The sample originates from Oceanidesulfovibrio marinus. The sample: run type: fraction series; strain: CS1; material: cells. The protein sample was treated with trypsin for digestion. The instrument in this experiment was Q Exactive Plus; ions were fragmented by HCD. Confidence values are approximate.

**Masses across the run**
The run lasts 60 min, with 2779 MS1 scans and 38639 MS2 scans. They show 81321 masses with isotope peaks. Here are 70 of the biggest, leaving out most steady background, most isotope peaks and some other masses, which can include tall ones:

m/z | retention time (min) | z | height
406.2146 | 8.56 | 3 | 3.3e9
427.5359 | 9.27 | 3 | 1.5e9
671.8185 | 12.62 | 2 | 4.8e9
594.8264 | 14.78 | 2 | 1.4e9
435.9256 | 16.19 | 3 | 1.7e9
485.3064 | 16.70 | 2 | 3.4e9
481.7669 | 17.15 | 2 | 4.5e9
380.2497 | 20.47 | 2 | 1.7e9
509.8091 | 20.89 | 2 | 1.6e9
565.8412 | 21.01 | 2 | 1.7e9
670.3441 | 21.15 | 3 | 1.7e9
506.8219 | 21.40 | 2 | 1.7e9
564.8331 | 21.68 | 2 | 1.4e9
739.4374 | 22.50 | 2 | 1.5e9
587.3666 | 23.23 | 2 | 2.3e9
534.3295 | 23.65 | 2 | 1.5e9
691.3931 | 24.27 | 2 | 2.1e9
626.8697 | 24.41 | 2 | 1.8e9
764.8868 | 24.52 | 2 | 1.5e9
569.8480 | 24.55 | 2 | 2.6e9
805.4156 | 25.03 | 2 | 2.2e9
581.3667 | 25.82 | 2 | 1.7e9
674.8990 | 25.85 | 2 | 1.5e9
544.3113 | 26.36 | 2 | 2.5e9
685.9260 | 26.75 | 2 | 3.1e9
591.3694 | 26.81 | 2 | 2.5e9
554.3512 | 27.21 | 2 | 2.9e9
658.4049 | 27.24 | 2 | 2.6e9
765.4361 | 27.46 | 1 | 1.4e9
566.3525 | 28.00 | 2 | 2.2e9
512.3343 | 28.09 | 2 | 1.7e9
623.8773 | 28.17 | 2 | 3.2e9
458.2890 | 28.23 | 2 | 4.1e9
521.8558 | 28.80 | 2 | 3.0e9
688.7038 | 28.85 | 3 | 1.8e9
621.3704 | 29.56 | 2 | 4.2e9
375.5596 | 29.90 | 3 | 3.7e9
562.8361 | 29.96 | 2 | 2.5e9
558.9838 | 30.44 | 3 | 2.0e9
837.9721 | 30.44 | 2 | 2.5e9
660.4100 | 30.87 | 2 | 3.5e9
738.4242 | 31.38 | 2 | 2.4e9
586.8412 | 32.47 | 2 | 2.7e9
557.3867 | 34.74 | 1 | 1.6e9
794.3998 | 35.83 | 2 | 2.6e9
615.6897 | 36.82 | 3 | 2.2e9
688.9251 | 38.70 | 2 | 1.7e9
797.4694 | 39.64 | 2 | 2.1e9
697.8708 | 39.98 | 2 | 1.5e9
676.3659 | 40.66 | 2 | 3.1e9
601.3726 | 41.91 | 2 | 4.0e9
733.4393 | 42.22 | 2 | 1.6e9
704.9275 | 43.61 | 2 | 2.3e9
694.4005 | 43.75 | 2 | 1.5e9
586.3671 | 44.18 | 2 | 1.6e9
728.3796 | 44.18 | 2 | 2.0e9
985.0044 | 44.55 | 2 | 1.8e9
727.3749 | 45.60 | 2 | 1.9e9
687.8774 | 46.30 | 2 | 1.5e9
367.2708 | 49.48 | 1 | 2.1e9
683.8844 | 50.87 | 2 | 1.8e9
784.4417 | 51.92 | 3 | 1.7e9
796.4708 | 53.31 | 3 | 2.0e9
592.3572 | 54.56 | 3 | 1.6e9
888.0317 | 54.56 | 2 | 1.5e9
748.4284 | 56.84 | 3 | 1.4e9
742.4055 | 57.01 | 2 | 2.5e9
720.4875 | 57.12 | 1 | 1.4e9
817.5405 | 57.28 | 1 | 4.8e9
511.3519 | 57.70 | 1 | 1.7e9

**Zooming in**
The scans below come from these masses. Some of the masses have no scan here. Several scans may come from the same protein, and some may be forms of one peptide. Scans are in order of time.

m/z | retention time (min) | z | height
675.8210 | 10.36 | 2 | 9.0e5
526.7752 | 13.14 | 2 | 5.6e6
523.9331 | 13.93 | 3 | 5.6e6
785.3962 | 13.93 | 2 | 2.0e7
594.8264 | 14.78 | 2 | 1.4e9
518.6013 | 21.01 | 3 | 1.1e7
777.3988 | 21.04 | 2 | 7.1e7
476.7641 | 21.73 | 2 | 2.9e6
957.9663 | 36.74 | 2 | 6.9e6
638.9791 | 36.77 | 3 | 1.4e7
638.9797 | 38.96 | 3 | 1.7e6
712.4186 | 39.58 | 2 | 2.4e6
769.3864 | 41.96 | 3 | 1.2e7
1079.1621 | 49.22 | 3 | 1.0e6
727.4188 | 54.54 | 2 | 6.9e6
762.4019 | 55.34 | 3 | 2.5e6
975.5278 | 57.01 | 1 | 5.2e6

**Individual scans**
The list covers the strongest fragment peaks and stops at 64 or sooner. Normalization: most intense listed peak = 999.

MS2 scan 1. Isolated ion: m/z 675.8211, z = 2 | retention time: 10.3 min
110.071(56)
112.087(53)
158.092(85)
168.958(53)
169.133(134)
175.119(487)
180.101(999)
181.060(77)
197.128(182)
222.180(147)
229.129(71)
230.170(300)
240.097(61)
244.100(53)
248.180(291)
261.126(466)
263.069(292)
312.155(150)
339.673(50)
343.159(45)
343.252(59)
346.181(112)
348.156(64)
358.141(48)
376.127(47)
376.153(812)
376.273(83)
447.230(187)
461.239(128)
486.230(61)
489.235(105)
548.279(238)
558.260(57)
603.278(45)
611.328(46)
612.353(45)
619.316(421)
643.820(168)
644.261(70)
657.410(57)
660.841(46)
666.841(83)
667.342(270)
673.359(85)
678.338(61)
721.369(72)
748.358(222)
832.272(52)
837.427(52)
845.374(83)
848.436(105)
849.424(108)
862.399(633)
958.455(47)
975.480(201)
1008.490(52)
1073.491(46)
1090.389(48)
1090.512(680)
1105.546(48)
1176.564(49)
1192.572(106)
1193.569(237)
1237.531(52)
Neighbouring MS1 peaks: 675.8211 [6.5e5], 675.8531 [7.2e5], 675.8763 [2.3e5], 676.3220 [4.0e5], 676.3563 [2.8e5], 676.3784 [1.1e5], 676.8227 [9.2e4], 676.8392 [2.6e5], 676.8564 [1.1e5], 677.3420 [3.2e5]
ID: IM(ox)DINEATTGNR (0.99)
Source protein: NADH-quinone oxidoreductase subunit D (DQK91_08940, A0A6P1ZI24)
Annotated peaks: b(3) = 376.153, y(10) = 1090.512, y(8) = 862.399, y(1) = 175.119, b(2) = 261.126, y(6) = 619.316, int M(ox)D = 263.069, y(5) = 548.279, y(7) = 748.358, y(9) = 975.480, y(4) = 447.230, b(2)-CH4SO = 197.128, precursor-CH4SO++ = 643.820, b(3)-CH4SO = 312.155, a(4) = 461.239, y(3) = 346.181, b(4) = 489.235, y(1)-NH3 = 158.092, y(8)-NH3 = 845.374, a(3) = 348.156, immonium R-NH3 = 112.087, y(11) = 1237.531, b(3)-H2O = 358.141, y(9)-NH3 = 958.455, y(10)-NH3 = 1073.491, b(5) = 603.278, int DIN = 343.159

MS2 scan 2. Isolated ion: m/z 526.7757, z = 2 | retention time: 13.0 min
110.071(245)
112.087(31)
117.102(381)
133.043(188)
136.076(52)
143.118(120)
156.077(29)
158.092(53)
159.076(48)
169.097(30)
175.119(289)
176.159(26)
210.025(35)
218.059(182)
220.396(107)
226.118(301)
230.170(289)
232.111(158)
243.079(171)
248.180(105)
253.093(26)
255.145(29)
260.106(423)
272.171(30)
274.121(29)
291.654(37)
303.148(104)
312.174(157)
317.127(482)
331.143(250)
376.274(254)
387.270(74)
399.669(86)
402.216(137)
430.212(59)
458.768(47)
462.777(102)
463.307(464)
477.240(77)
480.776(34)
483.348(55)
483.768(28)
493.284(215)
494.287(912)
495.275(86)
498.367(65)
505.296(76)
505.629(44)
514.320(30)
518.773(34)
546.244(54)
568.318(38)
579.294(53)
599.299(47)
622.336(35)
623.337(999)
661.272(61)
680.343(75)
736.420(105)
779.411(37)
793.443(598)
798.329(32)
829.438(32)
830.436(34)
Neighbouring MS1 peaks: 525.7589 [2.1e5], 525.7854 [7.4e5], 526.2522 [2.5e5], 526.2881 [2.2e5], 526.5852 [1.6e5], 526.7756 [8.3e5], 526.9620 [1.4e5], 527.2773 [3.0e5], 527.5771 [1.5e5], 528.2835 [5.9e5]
ID: VC(cam)GIC(cam)SK(tmt) (0.99)
Source protein: NADH-quinone oxidoreductase subunit D (DQK91_08940, A0A6P1ZI24)
Annotated peaks: y(3) = 623.337, y(5) = 793.443, b(3) = 317.127, y(2) = 463.307, b(2) = 260.106, cleaved tag = 230.170, y(1) = 376.274, int C(cam)GI = 331.143, immonium C(cam) = 133.043, a(2) = 232.111, a(4) = 402.216, y(4) = 736.420, y(6)++ = 477.240, b(4) = 430.212

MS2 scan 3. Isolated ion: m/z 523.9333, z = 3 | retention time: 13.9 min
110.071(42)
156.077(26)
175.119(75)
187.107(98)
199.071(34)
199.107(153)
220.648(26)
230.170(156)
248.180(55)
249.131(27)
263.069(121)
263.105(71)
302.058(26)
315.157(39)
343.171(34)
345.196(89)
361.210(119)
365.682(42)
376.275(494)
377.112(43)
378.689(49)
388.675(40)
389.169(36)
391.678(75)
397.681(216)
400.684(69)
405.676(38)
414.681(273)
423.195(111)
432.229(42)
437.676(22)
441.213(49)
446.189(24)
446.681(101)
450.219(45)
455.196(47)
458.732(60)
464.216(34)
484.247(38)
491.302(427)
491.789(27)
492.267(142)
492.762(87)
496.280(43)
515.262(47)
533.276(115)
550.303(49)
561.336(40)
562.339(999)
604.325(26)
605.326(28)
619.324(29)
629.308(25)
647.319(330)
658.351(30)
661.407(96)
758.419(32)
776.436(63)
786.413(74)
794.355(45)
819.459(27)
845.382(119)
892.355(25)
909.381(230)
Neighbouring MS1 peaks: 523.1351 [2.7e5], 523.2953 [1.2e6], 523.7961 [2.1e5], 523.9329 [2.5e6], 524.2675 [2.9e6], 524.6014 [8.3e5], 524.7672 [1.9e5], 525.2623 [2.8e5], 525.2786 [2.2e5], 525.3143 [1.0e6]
ID: (tmt)-DSTNM(ox)DVADK(tmt) (0.99)
Source protein: DUF3089 domain-containing protein (E8L03_10745, A0ABX6NFK3)
Annotated peaks: y(3) = 562.339, y(1) = 376.275, y(2) = 491.302, b(4) = 647.319, b(6) = 909.381, cleaved tag = 230.170, int M(ox)D = 263.069, b(6)-CH4SO = 845.382, b(3) = 533.276, y(4) = 661.407, b(1) = 345.196, y(5) = 776.436, b(3)-H2O = 515.262, b(5) = 794.355, int NM(ox)D = 377.112, b(2) = 432.229, y(5)-H2O = 758.419, a(4) = 619.324, b(6)-NH3 = 892.355, b(4)-H2O = 629.308

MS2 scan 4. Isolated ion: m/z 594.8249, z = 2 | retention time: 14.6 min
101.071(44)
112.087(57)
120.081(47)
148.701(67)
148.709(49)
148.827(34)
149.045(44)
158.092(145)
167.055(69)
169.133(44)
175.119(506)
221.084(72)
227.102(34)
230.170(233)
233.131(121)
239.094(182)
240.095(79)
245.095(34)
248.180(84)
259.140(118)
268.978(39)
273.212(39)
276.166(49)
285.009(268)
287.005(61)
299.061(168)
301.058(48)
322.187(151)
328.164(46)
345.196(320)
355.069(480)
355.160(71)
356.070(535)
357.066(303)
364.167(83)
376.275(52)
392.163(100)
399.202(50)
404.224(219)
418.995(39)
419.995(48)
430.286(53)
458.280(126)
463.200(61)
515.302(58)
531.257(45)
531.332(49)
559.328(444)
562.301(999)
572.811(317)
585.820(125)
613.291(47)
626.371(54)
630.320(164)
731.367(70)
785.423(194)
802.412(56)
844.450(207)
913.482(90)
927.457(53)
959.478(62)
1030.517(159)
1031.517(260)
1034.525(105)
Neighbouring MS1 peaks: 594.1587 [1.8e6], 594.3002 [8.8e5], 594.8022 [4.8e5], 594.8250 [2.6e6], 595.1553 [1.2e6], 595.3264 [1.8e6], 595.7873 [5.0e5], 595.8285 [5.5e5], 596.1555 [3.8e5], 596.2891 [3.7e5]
ID: (tmt)-DLTPEQTR (0.99)
Source protein: NADH-quinone oxidoreductase subunit D (DQK91_08940, A0A6P1ZI24)
Annotated peaks: y(1) = 175.119, b(3) = 559.328, b(1) = 345.196, cleaved tag = 230.170, y(3) = 404.224, y(7) = 844.450, b(5) = 785.423, y(5) = 630.320, y(1)-NH3 = 158.092, b(2) = 458.280, precursor-H2O++ = 585.820, y(2)-NH3 = 259.140, b(6) = 913.482, int PEQ = 355.160, y(6) = 731.367, immonium R-NH3 = 112.087, a(2) = 430.286, a(3) = 531.332, y(2) = 276.166, y(5)-NH3 = 613.291, immonium Q = 101.071

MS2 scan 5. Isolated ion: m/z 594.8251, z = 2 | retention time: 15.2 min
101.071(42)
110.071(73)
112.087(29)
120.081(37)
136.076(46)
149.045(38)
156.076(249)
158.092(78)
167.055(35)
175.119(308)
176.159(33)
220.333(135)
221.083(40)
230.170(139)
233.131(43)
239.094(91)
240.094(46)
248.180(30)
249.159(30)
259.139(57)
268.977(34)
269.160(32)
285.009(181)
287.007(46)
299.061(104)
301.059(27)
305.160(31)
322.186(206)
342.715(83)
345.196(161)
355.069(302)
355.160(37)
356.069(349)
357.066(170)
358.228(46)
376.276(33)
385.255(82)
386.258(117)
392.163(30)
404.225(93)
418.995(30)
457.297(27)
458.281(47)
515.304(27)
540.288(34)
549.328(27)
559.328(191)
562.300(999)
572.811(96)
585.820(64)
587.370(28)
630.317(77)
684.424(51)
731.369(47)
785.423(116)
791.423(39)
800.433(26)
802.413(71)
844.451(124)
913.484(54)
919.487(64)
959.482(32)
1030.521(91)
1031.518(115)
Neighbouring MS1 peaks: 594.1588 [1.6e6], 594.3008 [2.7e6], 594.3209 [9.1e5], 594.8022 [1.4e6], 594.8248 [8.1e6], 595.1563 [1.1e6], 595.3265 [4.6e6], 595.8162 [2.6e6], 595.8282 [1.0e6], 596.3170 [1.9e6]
The same precursor as scan 4. The peaks in common include that scan's b(3), b(5), b(6), y(1), y(3), y(5), y(6) and y(7).
ID: (tmt)-DLTPEQTR (0.99)
Source protein: NADH-quinone oxidoreductase subunit D (DQK91_08940, A0A6P1ZI24)
Annotated peaks: y(1) = 175.119, b(3) = 559.328, b(1) = 345.196, cleaved tag = 230.170, y(7) = 844.451, b(5) = 785.423, y(3) = 404.225, y(1)-NH3 = 158.092, y(5) = 630.317, precursor-H2O++ = 585.820, y(2)-NH3 = 259.139, b(6) = 913.484, b(2) = 458.281, y(6) = 731.369, immonium Q = 101.071, int PEQ = 355.160, immonium R-NH3 = 112.087

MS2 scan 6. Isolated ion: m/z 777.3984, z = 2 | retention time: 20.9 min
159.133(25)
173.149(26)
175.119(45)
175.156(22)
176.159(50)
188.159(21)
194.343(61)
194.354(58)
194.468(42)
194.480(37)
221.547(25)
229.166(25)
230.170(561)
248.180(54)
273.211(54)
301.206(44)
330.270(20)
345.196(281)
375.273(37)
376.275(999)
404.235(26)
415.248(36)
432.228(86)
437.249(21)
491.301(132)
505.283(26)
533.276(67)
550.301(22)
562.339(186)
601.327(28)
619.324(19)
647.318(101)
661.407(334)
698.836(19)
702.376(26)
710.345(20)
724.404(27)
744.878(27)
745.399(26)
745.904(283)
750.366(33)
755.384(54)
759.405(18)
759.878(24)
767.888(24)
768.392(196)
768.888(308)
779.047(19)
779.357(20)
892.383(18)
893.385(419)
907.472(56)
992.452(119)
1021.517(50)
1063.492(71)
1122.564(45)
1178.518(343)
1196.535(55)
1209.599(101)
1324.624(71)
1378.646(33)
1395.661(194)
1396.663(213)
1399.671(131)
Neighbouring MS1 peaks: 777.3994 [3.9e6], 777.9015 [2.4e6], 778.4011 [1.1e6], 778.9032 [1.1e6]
Compared with scan 3, this peptide measures about 16.00 Da lighter. Shared peaks include scan 3's b(1), b(2), b(3), b(4), y(1), y(2), y(3) and y(4). Shifted by that mass: scan 3's b(6) to 893.385.
ID: (tmt)-DSTNMDVADK(tmt) (0.99)
Source protein: DUF3089 domain-containing protein (E8L03_10745, A0ABX6NFK3)
Annotated peaks: y(1) = 376.275, cleaved tag = 230.170, b(6) = 893.385, b(9) = 1178.518, y(4) = 661.407, precursor-NH3++ = 768.888, b(1) = 345.196, precursor-H2O++ = 768.392, y(3) = 562.339, y(2) = 491.301, b(7) = 992.452, b(4) = 647.318, y(9) = 1209.599, b(2) = 432.228, b(8) = 1063.492, b(3) = 533.276, y(6) = 907.472, y(7) = 1021.517, y(8) = 1122.564, a(3) = 505.283, a(2) = 404.235, a(4) = 619.324, y(5)-NH3 = 759.405

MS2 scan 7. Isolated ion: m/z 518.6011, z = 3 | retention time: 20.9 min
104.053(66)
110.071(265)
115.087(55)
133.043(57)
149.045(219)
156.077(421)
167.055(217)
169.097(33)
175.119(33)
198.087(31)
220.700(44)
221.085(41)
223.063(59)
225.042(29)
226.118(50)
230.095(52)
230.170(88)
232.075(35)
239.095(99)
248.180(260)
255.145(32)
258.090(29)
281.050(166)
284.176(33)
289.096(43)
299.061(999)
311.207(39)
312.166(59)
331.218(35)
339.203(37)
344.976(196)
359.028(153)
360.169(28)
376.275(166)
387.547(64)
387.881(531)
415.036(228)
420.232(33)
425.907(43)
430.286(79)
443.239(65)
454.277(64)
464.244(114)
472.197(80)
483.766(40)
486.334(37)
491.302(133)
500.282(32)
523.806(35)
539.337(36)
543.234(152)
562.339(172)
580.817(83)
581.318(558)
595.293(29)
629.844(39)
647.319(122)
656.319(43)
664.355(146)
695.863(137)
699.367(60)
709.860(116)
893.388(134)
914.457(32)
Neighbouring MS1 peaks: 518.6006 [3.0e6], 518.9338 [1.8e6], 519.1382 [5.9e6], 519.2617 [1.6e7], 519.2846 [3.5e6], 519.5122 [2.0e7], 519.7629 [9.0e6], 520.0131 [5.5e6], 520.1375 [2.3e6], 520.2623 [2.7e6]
The same neutral mass as scan 6, in a different charge state and at about the same time. Recurring here: scan 6's b(4), b(6), y(1), y(2) and y(3).
ID: (tmt)-DSTNMDVADK(tmt) (0.90)
Source protein: DUF3089 domain-containing protein (E8L03_10745, A0ABX6NFK3)
Annotated peaks: y(3) = 562.339, y(1) = 376.275, b(6) = 893.388, y(2) = 491.302, b(4) = 647.319, cleaved tag = 230.170, immonium M = 104.053

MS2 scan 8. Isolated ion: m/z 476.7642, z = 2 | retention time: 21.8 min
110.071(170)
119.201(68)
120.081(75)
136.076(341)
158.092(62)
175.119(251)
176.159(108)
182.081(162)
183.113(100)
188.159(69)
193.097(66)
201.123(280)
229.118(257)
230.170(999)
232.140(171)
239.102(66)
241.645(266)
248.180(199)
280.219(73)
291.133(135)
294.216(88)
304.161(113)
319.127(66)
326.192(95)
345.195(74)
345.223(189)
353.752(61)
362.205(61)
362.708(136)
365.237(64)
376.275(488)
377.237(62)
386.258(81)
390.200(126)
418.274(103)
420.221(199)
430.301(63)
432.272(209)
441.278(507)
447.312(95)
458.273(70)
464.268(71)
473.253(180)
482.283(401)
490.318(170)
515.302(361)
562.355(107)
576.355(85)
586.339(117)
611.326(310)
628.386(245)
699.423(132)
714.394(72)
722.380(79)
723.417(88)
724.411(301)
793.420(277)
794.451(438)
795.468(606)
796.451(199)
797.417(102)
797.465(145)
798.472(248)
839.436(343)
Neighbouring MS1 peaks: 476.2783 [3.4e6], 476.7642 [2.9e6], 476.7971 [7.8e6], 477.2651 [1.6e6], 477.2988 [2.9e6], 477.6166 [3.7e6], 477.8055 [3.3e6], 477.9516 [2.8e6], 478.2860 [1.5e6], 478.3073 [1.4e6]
ID: IDLEHLGR (0.99)
Source protein: DUF3089 domain-containing protein (E8L03_10745, A0ABX6NFK3)
Annotated peaks: y(4) = 482.283, y(7) = 839.436, y(5) = 611.326, y(6) = 724.411, a(2) = 201.123, y(4)++ = 241.645, b(2) = 229.118, y(1) = 175.119, y(7)++ = 420.221, y(3) = 345.223, y(2) = 232.140, immonium H = 110.071, y(6)++ = 362.708, y(4)-H2O = 464.268, y(1)-NH3 = 158.092

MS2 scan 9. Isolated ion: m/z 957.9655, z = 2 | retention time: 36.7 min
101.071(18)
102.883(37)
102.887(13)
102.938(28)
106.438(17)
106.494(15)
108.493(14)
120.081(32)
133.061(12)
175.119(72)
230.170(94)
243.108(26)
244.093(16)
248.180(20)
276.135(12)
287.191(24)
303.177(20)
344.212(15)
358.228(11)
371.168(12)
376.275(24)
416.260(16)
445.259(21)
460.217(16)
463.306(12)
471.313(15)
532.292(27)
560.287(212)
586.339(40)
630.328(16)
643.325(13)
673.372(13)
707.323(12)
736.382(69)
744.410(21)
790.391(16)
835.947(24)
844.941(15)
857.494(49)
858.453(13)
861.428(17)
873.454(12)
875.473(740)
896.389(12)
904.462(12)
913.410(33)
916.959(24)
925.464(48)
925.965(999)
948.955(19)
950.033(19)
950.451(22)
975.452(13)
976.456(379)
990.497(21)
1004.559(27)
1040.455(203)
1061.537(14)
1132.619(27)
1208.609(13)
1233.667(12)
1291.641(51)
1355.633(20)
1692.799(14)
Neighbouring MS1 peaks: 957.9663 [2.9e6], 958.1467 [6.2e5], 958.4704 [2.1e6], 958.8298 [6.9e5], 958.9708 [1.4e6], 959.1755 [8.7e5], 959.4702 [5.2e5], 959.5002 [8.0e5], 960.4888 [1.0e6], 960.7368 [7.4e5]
ID: (tmt)-GGTDM(ox)FADPSFQLGAR (0.99)
Source protein: DUF3089 domain-containing protein (E8L03_10745, A0ABX6NFK3)
Annotated peaks: precursor-CH4SO++ = 925.965, y(8) = 875.473, b(8)-CH4SO = 976.456, b(4) = 560.287, b(8) = 1040.455, cleaved tag = 230.170, y(1) = 175.119, y(12)-CH4SO = 1291.641, immonium F = 120.081, a(4) = 532.292, b(1) = 287.191, y(9) = 990.497, b(3) = 445.259, y(3) = 303.177, y(12) = 1355.633, precursor-H2O++ = 948.955, immonium Q = 101.071, b(7)-CH4SO = 861.428, y(4) = 416.260, b(6)-CH4SO = 790.391, int PSFQ = 460.217, b(2) = 344.212, y(10) = 1061.537, b(5)-CH4SO = 643.325, y(8)-NH3 = 858.453, y(11) = 1208.609, b(5) = 707.323

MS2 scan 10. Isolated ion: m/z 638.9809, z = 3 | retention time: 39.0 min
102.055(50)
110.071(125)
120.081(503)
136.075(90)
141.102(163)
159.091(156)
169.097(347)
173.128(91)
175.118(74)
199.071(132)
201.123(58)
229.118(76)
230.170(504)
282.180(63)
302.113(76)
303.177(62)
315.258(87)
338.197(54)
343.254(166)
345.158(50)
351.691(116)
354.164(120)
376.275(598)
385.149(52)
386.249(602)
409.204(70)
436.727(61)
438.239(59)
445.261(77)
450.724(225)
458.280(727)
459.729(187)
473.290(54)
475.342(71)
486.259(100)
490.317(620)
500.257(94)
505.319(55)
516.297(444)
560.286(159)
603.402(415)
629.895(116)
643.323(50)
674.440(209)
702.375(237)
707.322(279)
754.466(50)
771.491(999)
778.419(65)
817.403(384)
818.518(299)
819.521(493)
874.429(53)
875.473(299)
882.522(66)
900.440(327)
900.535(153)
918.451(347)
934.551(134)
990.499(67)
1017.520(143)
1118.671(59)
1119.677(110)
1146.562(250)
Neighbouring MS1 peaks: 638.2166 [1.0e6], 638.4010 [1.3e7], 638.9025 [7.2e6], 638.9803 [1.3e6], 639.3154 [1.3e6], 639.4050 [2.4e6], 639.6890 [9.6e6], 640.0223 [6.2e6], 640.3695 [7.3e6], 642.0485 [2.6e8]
The same neutral mass as scan 9, in a different charge state, but 2 min later. The peaks in common include that scan's b(3), b(4), b(5), y(1), y(3), y(8) and y(9).
ID: (tmt)-GGTDM(ox)FADPSFQLGAR (0.90)
Source protein: DUF3089 domain-containing protein (E8L03_10745, A0ABX6NFK3)
Annotated peaks: cleaved tag = 230.170, immonium F = 120.081, y(8) = 875.473, b(5) = 707.322, b(4) = 560.286, b(3) = 445.261, y(1) = 175.118, y(9) = 990.499, y(7) = 778.419, y(3) = 303.177, y(8)++ = 438.239, b(5)-CH4SO = 643.323
Further peaks fit a co-eluting peptide: (tmt)-ASGAWDTVEPALNK(tmt), 3+, precursor 639.69. Ions: y(1) = 376.275, y(2) = 490.317, b(4) = 516.297, y(3) = 603.402, y(4) = 674.440, b(5) = 702.375, y(5) = 771.491, b(6) = 817.403, y(6) = 900.535, b(7) = 918.451, b(8) = 1017.520, b(9) = 1146.562

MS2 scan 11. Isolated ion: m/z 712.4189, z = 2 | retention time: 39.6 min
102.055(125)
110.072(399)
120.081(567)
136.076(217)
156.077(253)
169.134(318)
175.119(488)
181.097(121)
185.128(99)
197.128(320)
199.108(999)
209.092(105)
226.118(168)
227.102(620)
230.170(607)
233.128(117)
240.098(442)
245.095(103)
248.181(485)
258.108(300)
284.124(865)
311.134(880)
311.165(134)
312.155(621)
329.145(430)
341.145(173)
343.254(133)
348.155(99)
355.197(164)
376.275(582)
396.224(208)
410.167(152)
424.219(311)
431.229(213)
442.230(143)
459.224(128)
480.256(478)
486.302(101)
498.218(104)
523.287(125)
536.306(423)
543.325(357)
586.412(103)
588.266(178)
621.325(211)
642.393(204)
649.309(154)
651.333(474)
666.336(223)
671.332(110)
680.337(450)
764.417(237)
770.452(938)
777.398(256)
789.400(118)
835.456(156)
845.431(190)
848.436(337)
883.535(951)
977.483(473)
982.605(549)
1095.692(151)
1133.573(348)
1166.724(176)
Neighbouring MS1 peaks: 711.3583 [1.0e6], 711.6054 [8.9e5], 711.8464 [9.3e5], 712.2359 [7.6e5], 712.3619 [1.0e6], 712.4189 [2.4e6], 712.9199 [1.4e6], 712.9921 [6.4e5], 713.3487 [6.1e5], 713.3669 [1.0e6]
ID: EQALVLGAVGPTLR (0.99)
Source protein: NADH-quinone oxidoreductase subunit D (DQK91_08940, A0A6P1ZI24)
Annotated peaks: y(9) = 883.535, y(8) = 770.452, b(3)-H2O = 311.134, y(10) = 982.605, y(1) = 175.119, b(2)-H2O = 240.098, b(3) = 329.145, y(5) = 543.325, b(4)-H2O = 424.219, b(2) = 258.108, y(6) = 642.393, y(12) = 1166.724, int VGPT = 355.197, y(11) = 1095.692, b(4) = 442.230, b(5)-H2O = 523.287, a(1) = 102.055, y(4) = 486.302

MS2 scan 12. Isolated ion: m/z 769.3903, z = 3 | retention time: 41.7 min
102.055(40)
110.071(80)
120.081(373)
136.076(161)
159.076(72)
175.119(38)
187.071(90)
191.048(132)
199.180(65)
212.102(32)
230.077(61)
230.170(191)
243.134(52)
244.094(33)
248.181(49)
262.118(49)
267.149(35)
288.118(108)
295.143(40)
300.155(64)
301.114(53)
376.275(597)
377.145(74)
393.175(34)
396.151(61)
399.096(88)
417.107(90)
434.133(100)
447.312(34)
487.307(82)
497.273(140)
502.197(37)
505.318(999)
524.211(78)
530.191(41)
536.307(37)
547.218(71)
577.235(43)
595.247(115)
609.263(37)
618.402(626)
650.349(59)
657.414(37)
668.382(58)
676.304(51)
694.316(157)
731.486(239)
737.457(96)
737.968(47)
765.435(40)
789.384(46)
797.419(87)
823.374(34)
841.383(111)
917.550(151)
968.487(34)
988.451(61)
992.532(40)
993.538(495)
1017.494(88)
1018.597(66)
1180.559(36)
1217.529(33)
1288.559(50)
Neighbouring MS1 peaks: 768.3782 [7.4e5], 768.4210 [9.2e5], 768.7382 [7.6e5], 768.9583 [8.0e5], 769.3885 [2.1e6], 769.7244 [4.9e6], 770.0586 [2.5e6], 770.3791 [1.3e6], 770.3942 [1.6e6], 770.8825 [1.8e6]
ID: EEHAGAVFFNDATGELIEK(tmt) (0.99)
Source protein: DUF3089 domain-containing protein (E8L03_10745, A0ABX6NFK3)
Annotated peaks: y(2) = 505.318, y(3) = 618.402, y(1) = 376.275, immonium F = 120.081, y(4) = 731.486, cleaved tag = 230.170, b(7) = 694.316, y(6) = 917.550, b(6) = 595.247, b(8) = 841.383, int DAT = 288.118, int DA = 187.071, y(2)-H2O = 487.307, immonium H = 110.071, b(5) = 524.211, int FND = 377.145, int TG = 159.076, y(7) = 1018.597, int GEL = 300.155, b(3) = 396.151, int ND = 230.077, b(9) = 988.451, int NDA = 301.114, int EL = 243.134, b(7)-H2O = 676.304, b(12) = 1288.559, int FN = 262.118, b(6)-H2O = 577.235, a(1) = 102.055, int FF = 295.143, b(11)++ = 609.263, int FF-CO = 267.149, b(8)-H2O = 823.374, b(11) = 1217.529

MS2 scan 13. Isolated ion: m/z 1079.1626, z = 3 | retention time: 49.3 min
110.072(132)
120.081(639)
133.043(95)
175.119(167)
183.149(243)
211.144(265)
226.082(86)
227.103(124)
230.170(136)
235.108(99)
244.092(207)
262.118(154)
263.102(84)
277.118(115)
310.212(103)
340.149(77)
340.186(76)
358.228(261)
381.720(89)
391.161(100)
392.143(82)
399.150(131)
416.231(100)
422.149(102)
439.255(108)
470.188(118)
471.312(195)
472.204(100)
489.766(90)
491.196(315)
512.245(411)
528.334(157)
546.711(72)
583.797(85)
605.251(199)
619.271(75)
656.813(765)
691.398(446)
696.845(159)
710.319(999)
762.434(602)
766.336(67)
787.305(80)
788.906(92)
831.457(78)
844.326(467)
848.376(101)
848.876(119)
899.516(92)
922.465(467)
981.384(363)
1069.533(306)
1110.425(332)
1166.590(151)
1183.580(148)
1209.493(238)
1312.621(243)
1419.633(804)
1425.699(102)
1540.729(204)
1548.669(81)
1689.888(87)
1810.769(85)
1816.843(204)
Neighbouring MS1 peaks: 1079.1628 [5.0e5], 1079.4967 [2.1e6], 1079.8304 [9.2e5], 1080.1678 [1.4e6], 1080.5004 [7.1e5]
ID: (tmt)-QLGYAC(cam)FNELDFEPIVEHGC(cam)DSYSR (0.99)
Source protein: NADH-quinone oxidoreductase subunit D (DQK91_08940, A0A6P1ZI24)
Annotated peaks: y(12)++ = 710.319, y(12) = 1419.633, immonium F = 120.081, b(5) = 762.434, b(6) = 922.465, y(7) = 844.326, b(4) = 691.398, y(4) = 512.245, y(8) = 981.384, y(9) = 1110.425, y(8)++ = 491.196, b(7) = 1069.533, int PI = 211.144, b(1) = 358.228, b(9) = 1312.621, int PI-CO = 183.149, y(10) = 1209.493, int NE = 244.092, b(11) = 1540.729, b(13) = 1816.843, y(10)++ = 605.251, b(2) = 471.312, y(1) = 175.119, b(3) = 528.334, int FN = 262.118, b(8) = 1183.580, cleaved tag = 230.170, immonium H = 110.072, int EP = 227.103, y(14)++ M+1 = 848.876, int FE = 277.118, int EPIV = 439.255, int PIV = 310.212, b(10) = 1425.699, int C(cam)FN = 422.149, y(14)++ = 848.376, int FNE = 391.161, int NELD = 472.204, int YA = 235.108, immonium C(cam) = 133.043, int NE-H2O = 226.082, y(15) = 1810.769, int DF = 263.102, int DFE = 392.143, y(13) = 1548.669, y(6) = 787.305, int EPI = 340.186, y(9)-H2O++ = 546.711

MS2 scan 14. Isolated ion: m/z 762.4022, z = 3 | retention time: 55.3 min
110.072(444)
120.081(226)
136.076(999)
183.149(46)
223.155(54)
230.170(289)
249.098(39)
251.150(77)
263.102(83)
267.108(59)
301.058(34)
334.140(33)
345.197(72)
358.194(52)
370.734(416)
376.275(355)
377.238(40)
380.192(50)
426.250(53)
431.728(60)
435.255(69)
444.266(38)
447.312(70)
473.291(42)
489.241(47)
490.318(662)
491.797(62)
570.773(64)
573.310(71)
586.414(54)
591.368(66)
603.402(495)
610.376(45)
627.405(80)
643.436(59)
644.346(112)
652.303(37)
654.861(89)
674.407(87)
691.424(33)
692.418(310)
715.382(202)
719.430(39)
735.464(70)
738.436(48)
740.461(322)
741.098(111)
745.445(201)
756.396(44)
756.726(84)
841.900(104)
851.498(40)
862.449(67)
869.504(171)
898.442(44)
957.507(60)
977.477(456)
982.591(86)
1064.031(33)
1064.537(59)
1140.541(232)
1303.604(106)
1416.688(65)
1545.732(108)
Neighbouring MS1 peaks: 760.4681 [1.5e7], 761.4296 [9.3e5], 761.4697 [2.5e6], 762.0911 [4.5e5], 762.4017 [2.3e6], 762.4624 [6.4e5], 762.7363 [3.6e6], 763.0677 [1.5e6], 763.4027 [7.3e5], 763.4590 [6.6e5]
ID: (tmt)-DVEAAFDYYLEHLNK(tmt) (0.99)
Source protein: DUF3089 domain-containing protein (E8L03_10745, A0ABX6NFK3)
Annotated peaks: immonium Y = 136.076, y(2) = 490.318, y(3) = 603.402, b(7) = 977.477, immonium H = 110.072, y(4)++ = 370.734, y(1) = 376.275, y(4) = 740.461, cleaved tag = 230.170, b(8) = 1140.541, immonium F = 120.081, b(5) = 715.382, y(5) = 869.504, b(4) = 644.346, b(11) = 1545.732, b(9) = 1303.604, b(12)++ = 841.900, y(8)++ = 654.861, y(6) = 982.591, precursor-NH3+++ = 756.726, int FD = 263.102, int HL = 251.150, b(1) = 345.197, b(3) = 573.310, y(5)++ = 435.255, b(6) = 862.449, b(10) = 1416.688, y(6)++ = 491.797, int EH = 267.108, int HL-CO = 223.155, b(2)-H2O = 426.250, int LEH = 380.192, precursor-H2O+++ = 756.396, b(13)++ = 898.442, y(2)-NH3 = 473.291, y(5)-H2O = 851.498, int EH-H2O = 249.098, b(2) = 444.266, int AFD = 334.140

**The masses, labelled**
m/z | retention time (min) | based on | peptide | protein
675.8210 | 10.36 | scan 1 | IM(ox)DINEATTGNR | NADH-quinone oxidoreductase subunit D (A0A6P1ZI24)
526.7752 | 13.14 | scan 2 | VC(cam)GIC(cam)SK(tmt) | NADH-quinone oxidoreductase subunit D (A0A6P1ZI24)
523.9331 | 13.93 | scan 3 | (tmt)-DSTNM(ox)DVADK(tmt) | DUF3089 domain-containing protein (A0ABX6NFK3)
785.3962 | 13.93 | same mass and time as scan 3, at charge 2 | (tmt)-DSTNM(ox)DVADK(tmt) | DUF3089 domain-containing protein (A0ABX6NFK3)
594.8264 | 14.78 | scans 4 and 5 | (tmt)-DLTPEQTR | NADH-quinone oxidoreductase subunit D (A0A6P1ZI24)
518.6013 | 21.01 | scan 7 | (tmt)-DSTNMDVADK(tmt) | DUF3089 domain-containing protein (A0ABX6NFK3)
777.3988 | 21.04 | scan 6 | (tmt)-DSTNMDVADK(tmt) | DUF3089 domain-containing protein (A0ABX6NFK3)
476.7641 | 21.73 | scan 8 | IDLEHLGR | DUF3089 domain-containing protein (A0ABX6NFK3)
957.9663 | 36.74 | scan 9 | (tmt)-GGTDM(ox)FADPSFQLGAR | DUF3089 domain-containing protein (A0ABX6NFK3)
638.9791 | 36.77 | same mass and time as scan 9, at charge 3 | (tmt)-GGTDM(ox)FADPSFQLGAR | DUF3089 domain-containing protein (A0ABX6NFK3)
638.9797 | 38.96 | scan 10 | (tmt)-GGTDM(ox)FADPSFQLGAR | DUF3089 domain-containing protein (A0ABX6NFK3)
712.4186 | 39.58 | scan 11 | EQALVLGAVGPTLR | NADH-quinone oxidoreductase subunit D (A0A6P1ZI24)
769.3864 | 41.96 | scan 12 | EEHAGAVFFNDATGELIEK(tmt) | DUF3089 domain-containing protein (A0ABX6NFK3)
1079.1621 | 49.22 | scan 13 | (tmt)-QLGYAC(cam)FNELDFEPIVEHGC(cam)DSYSR | NADH-quinone oxidoreductase subunit D (A0A6P1ZI24)
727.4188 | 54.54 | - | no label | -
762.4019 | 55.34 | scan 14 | (tmt)-DVEAAFDYYLEHLNK(tmt) | DUF3089 domain-containing protein (A0ABX6NFK3)
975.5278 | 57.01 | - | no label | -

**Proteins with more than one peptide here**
- Scans 1, 2, 4, 5, 11 and 13: 5 peptides of NADH-quinone oxidoreductase subunit D (DQK91_08940, A0A6P1ZI24). These scans cover residues 63-69, 134-145, 159-166, 205-218 and 228-252 of its 358 residues.
- Scans 3, 6, 7, 8, 9, 10, 12 and 14: 5 peptides of DUF3089 domain-containing protein (E8L03_10745, A0ABX6NFK3). These scans cover residues 39-48, 91-121, 225-243 and 272-279 of its 315 residues.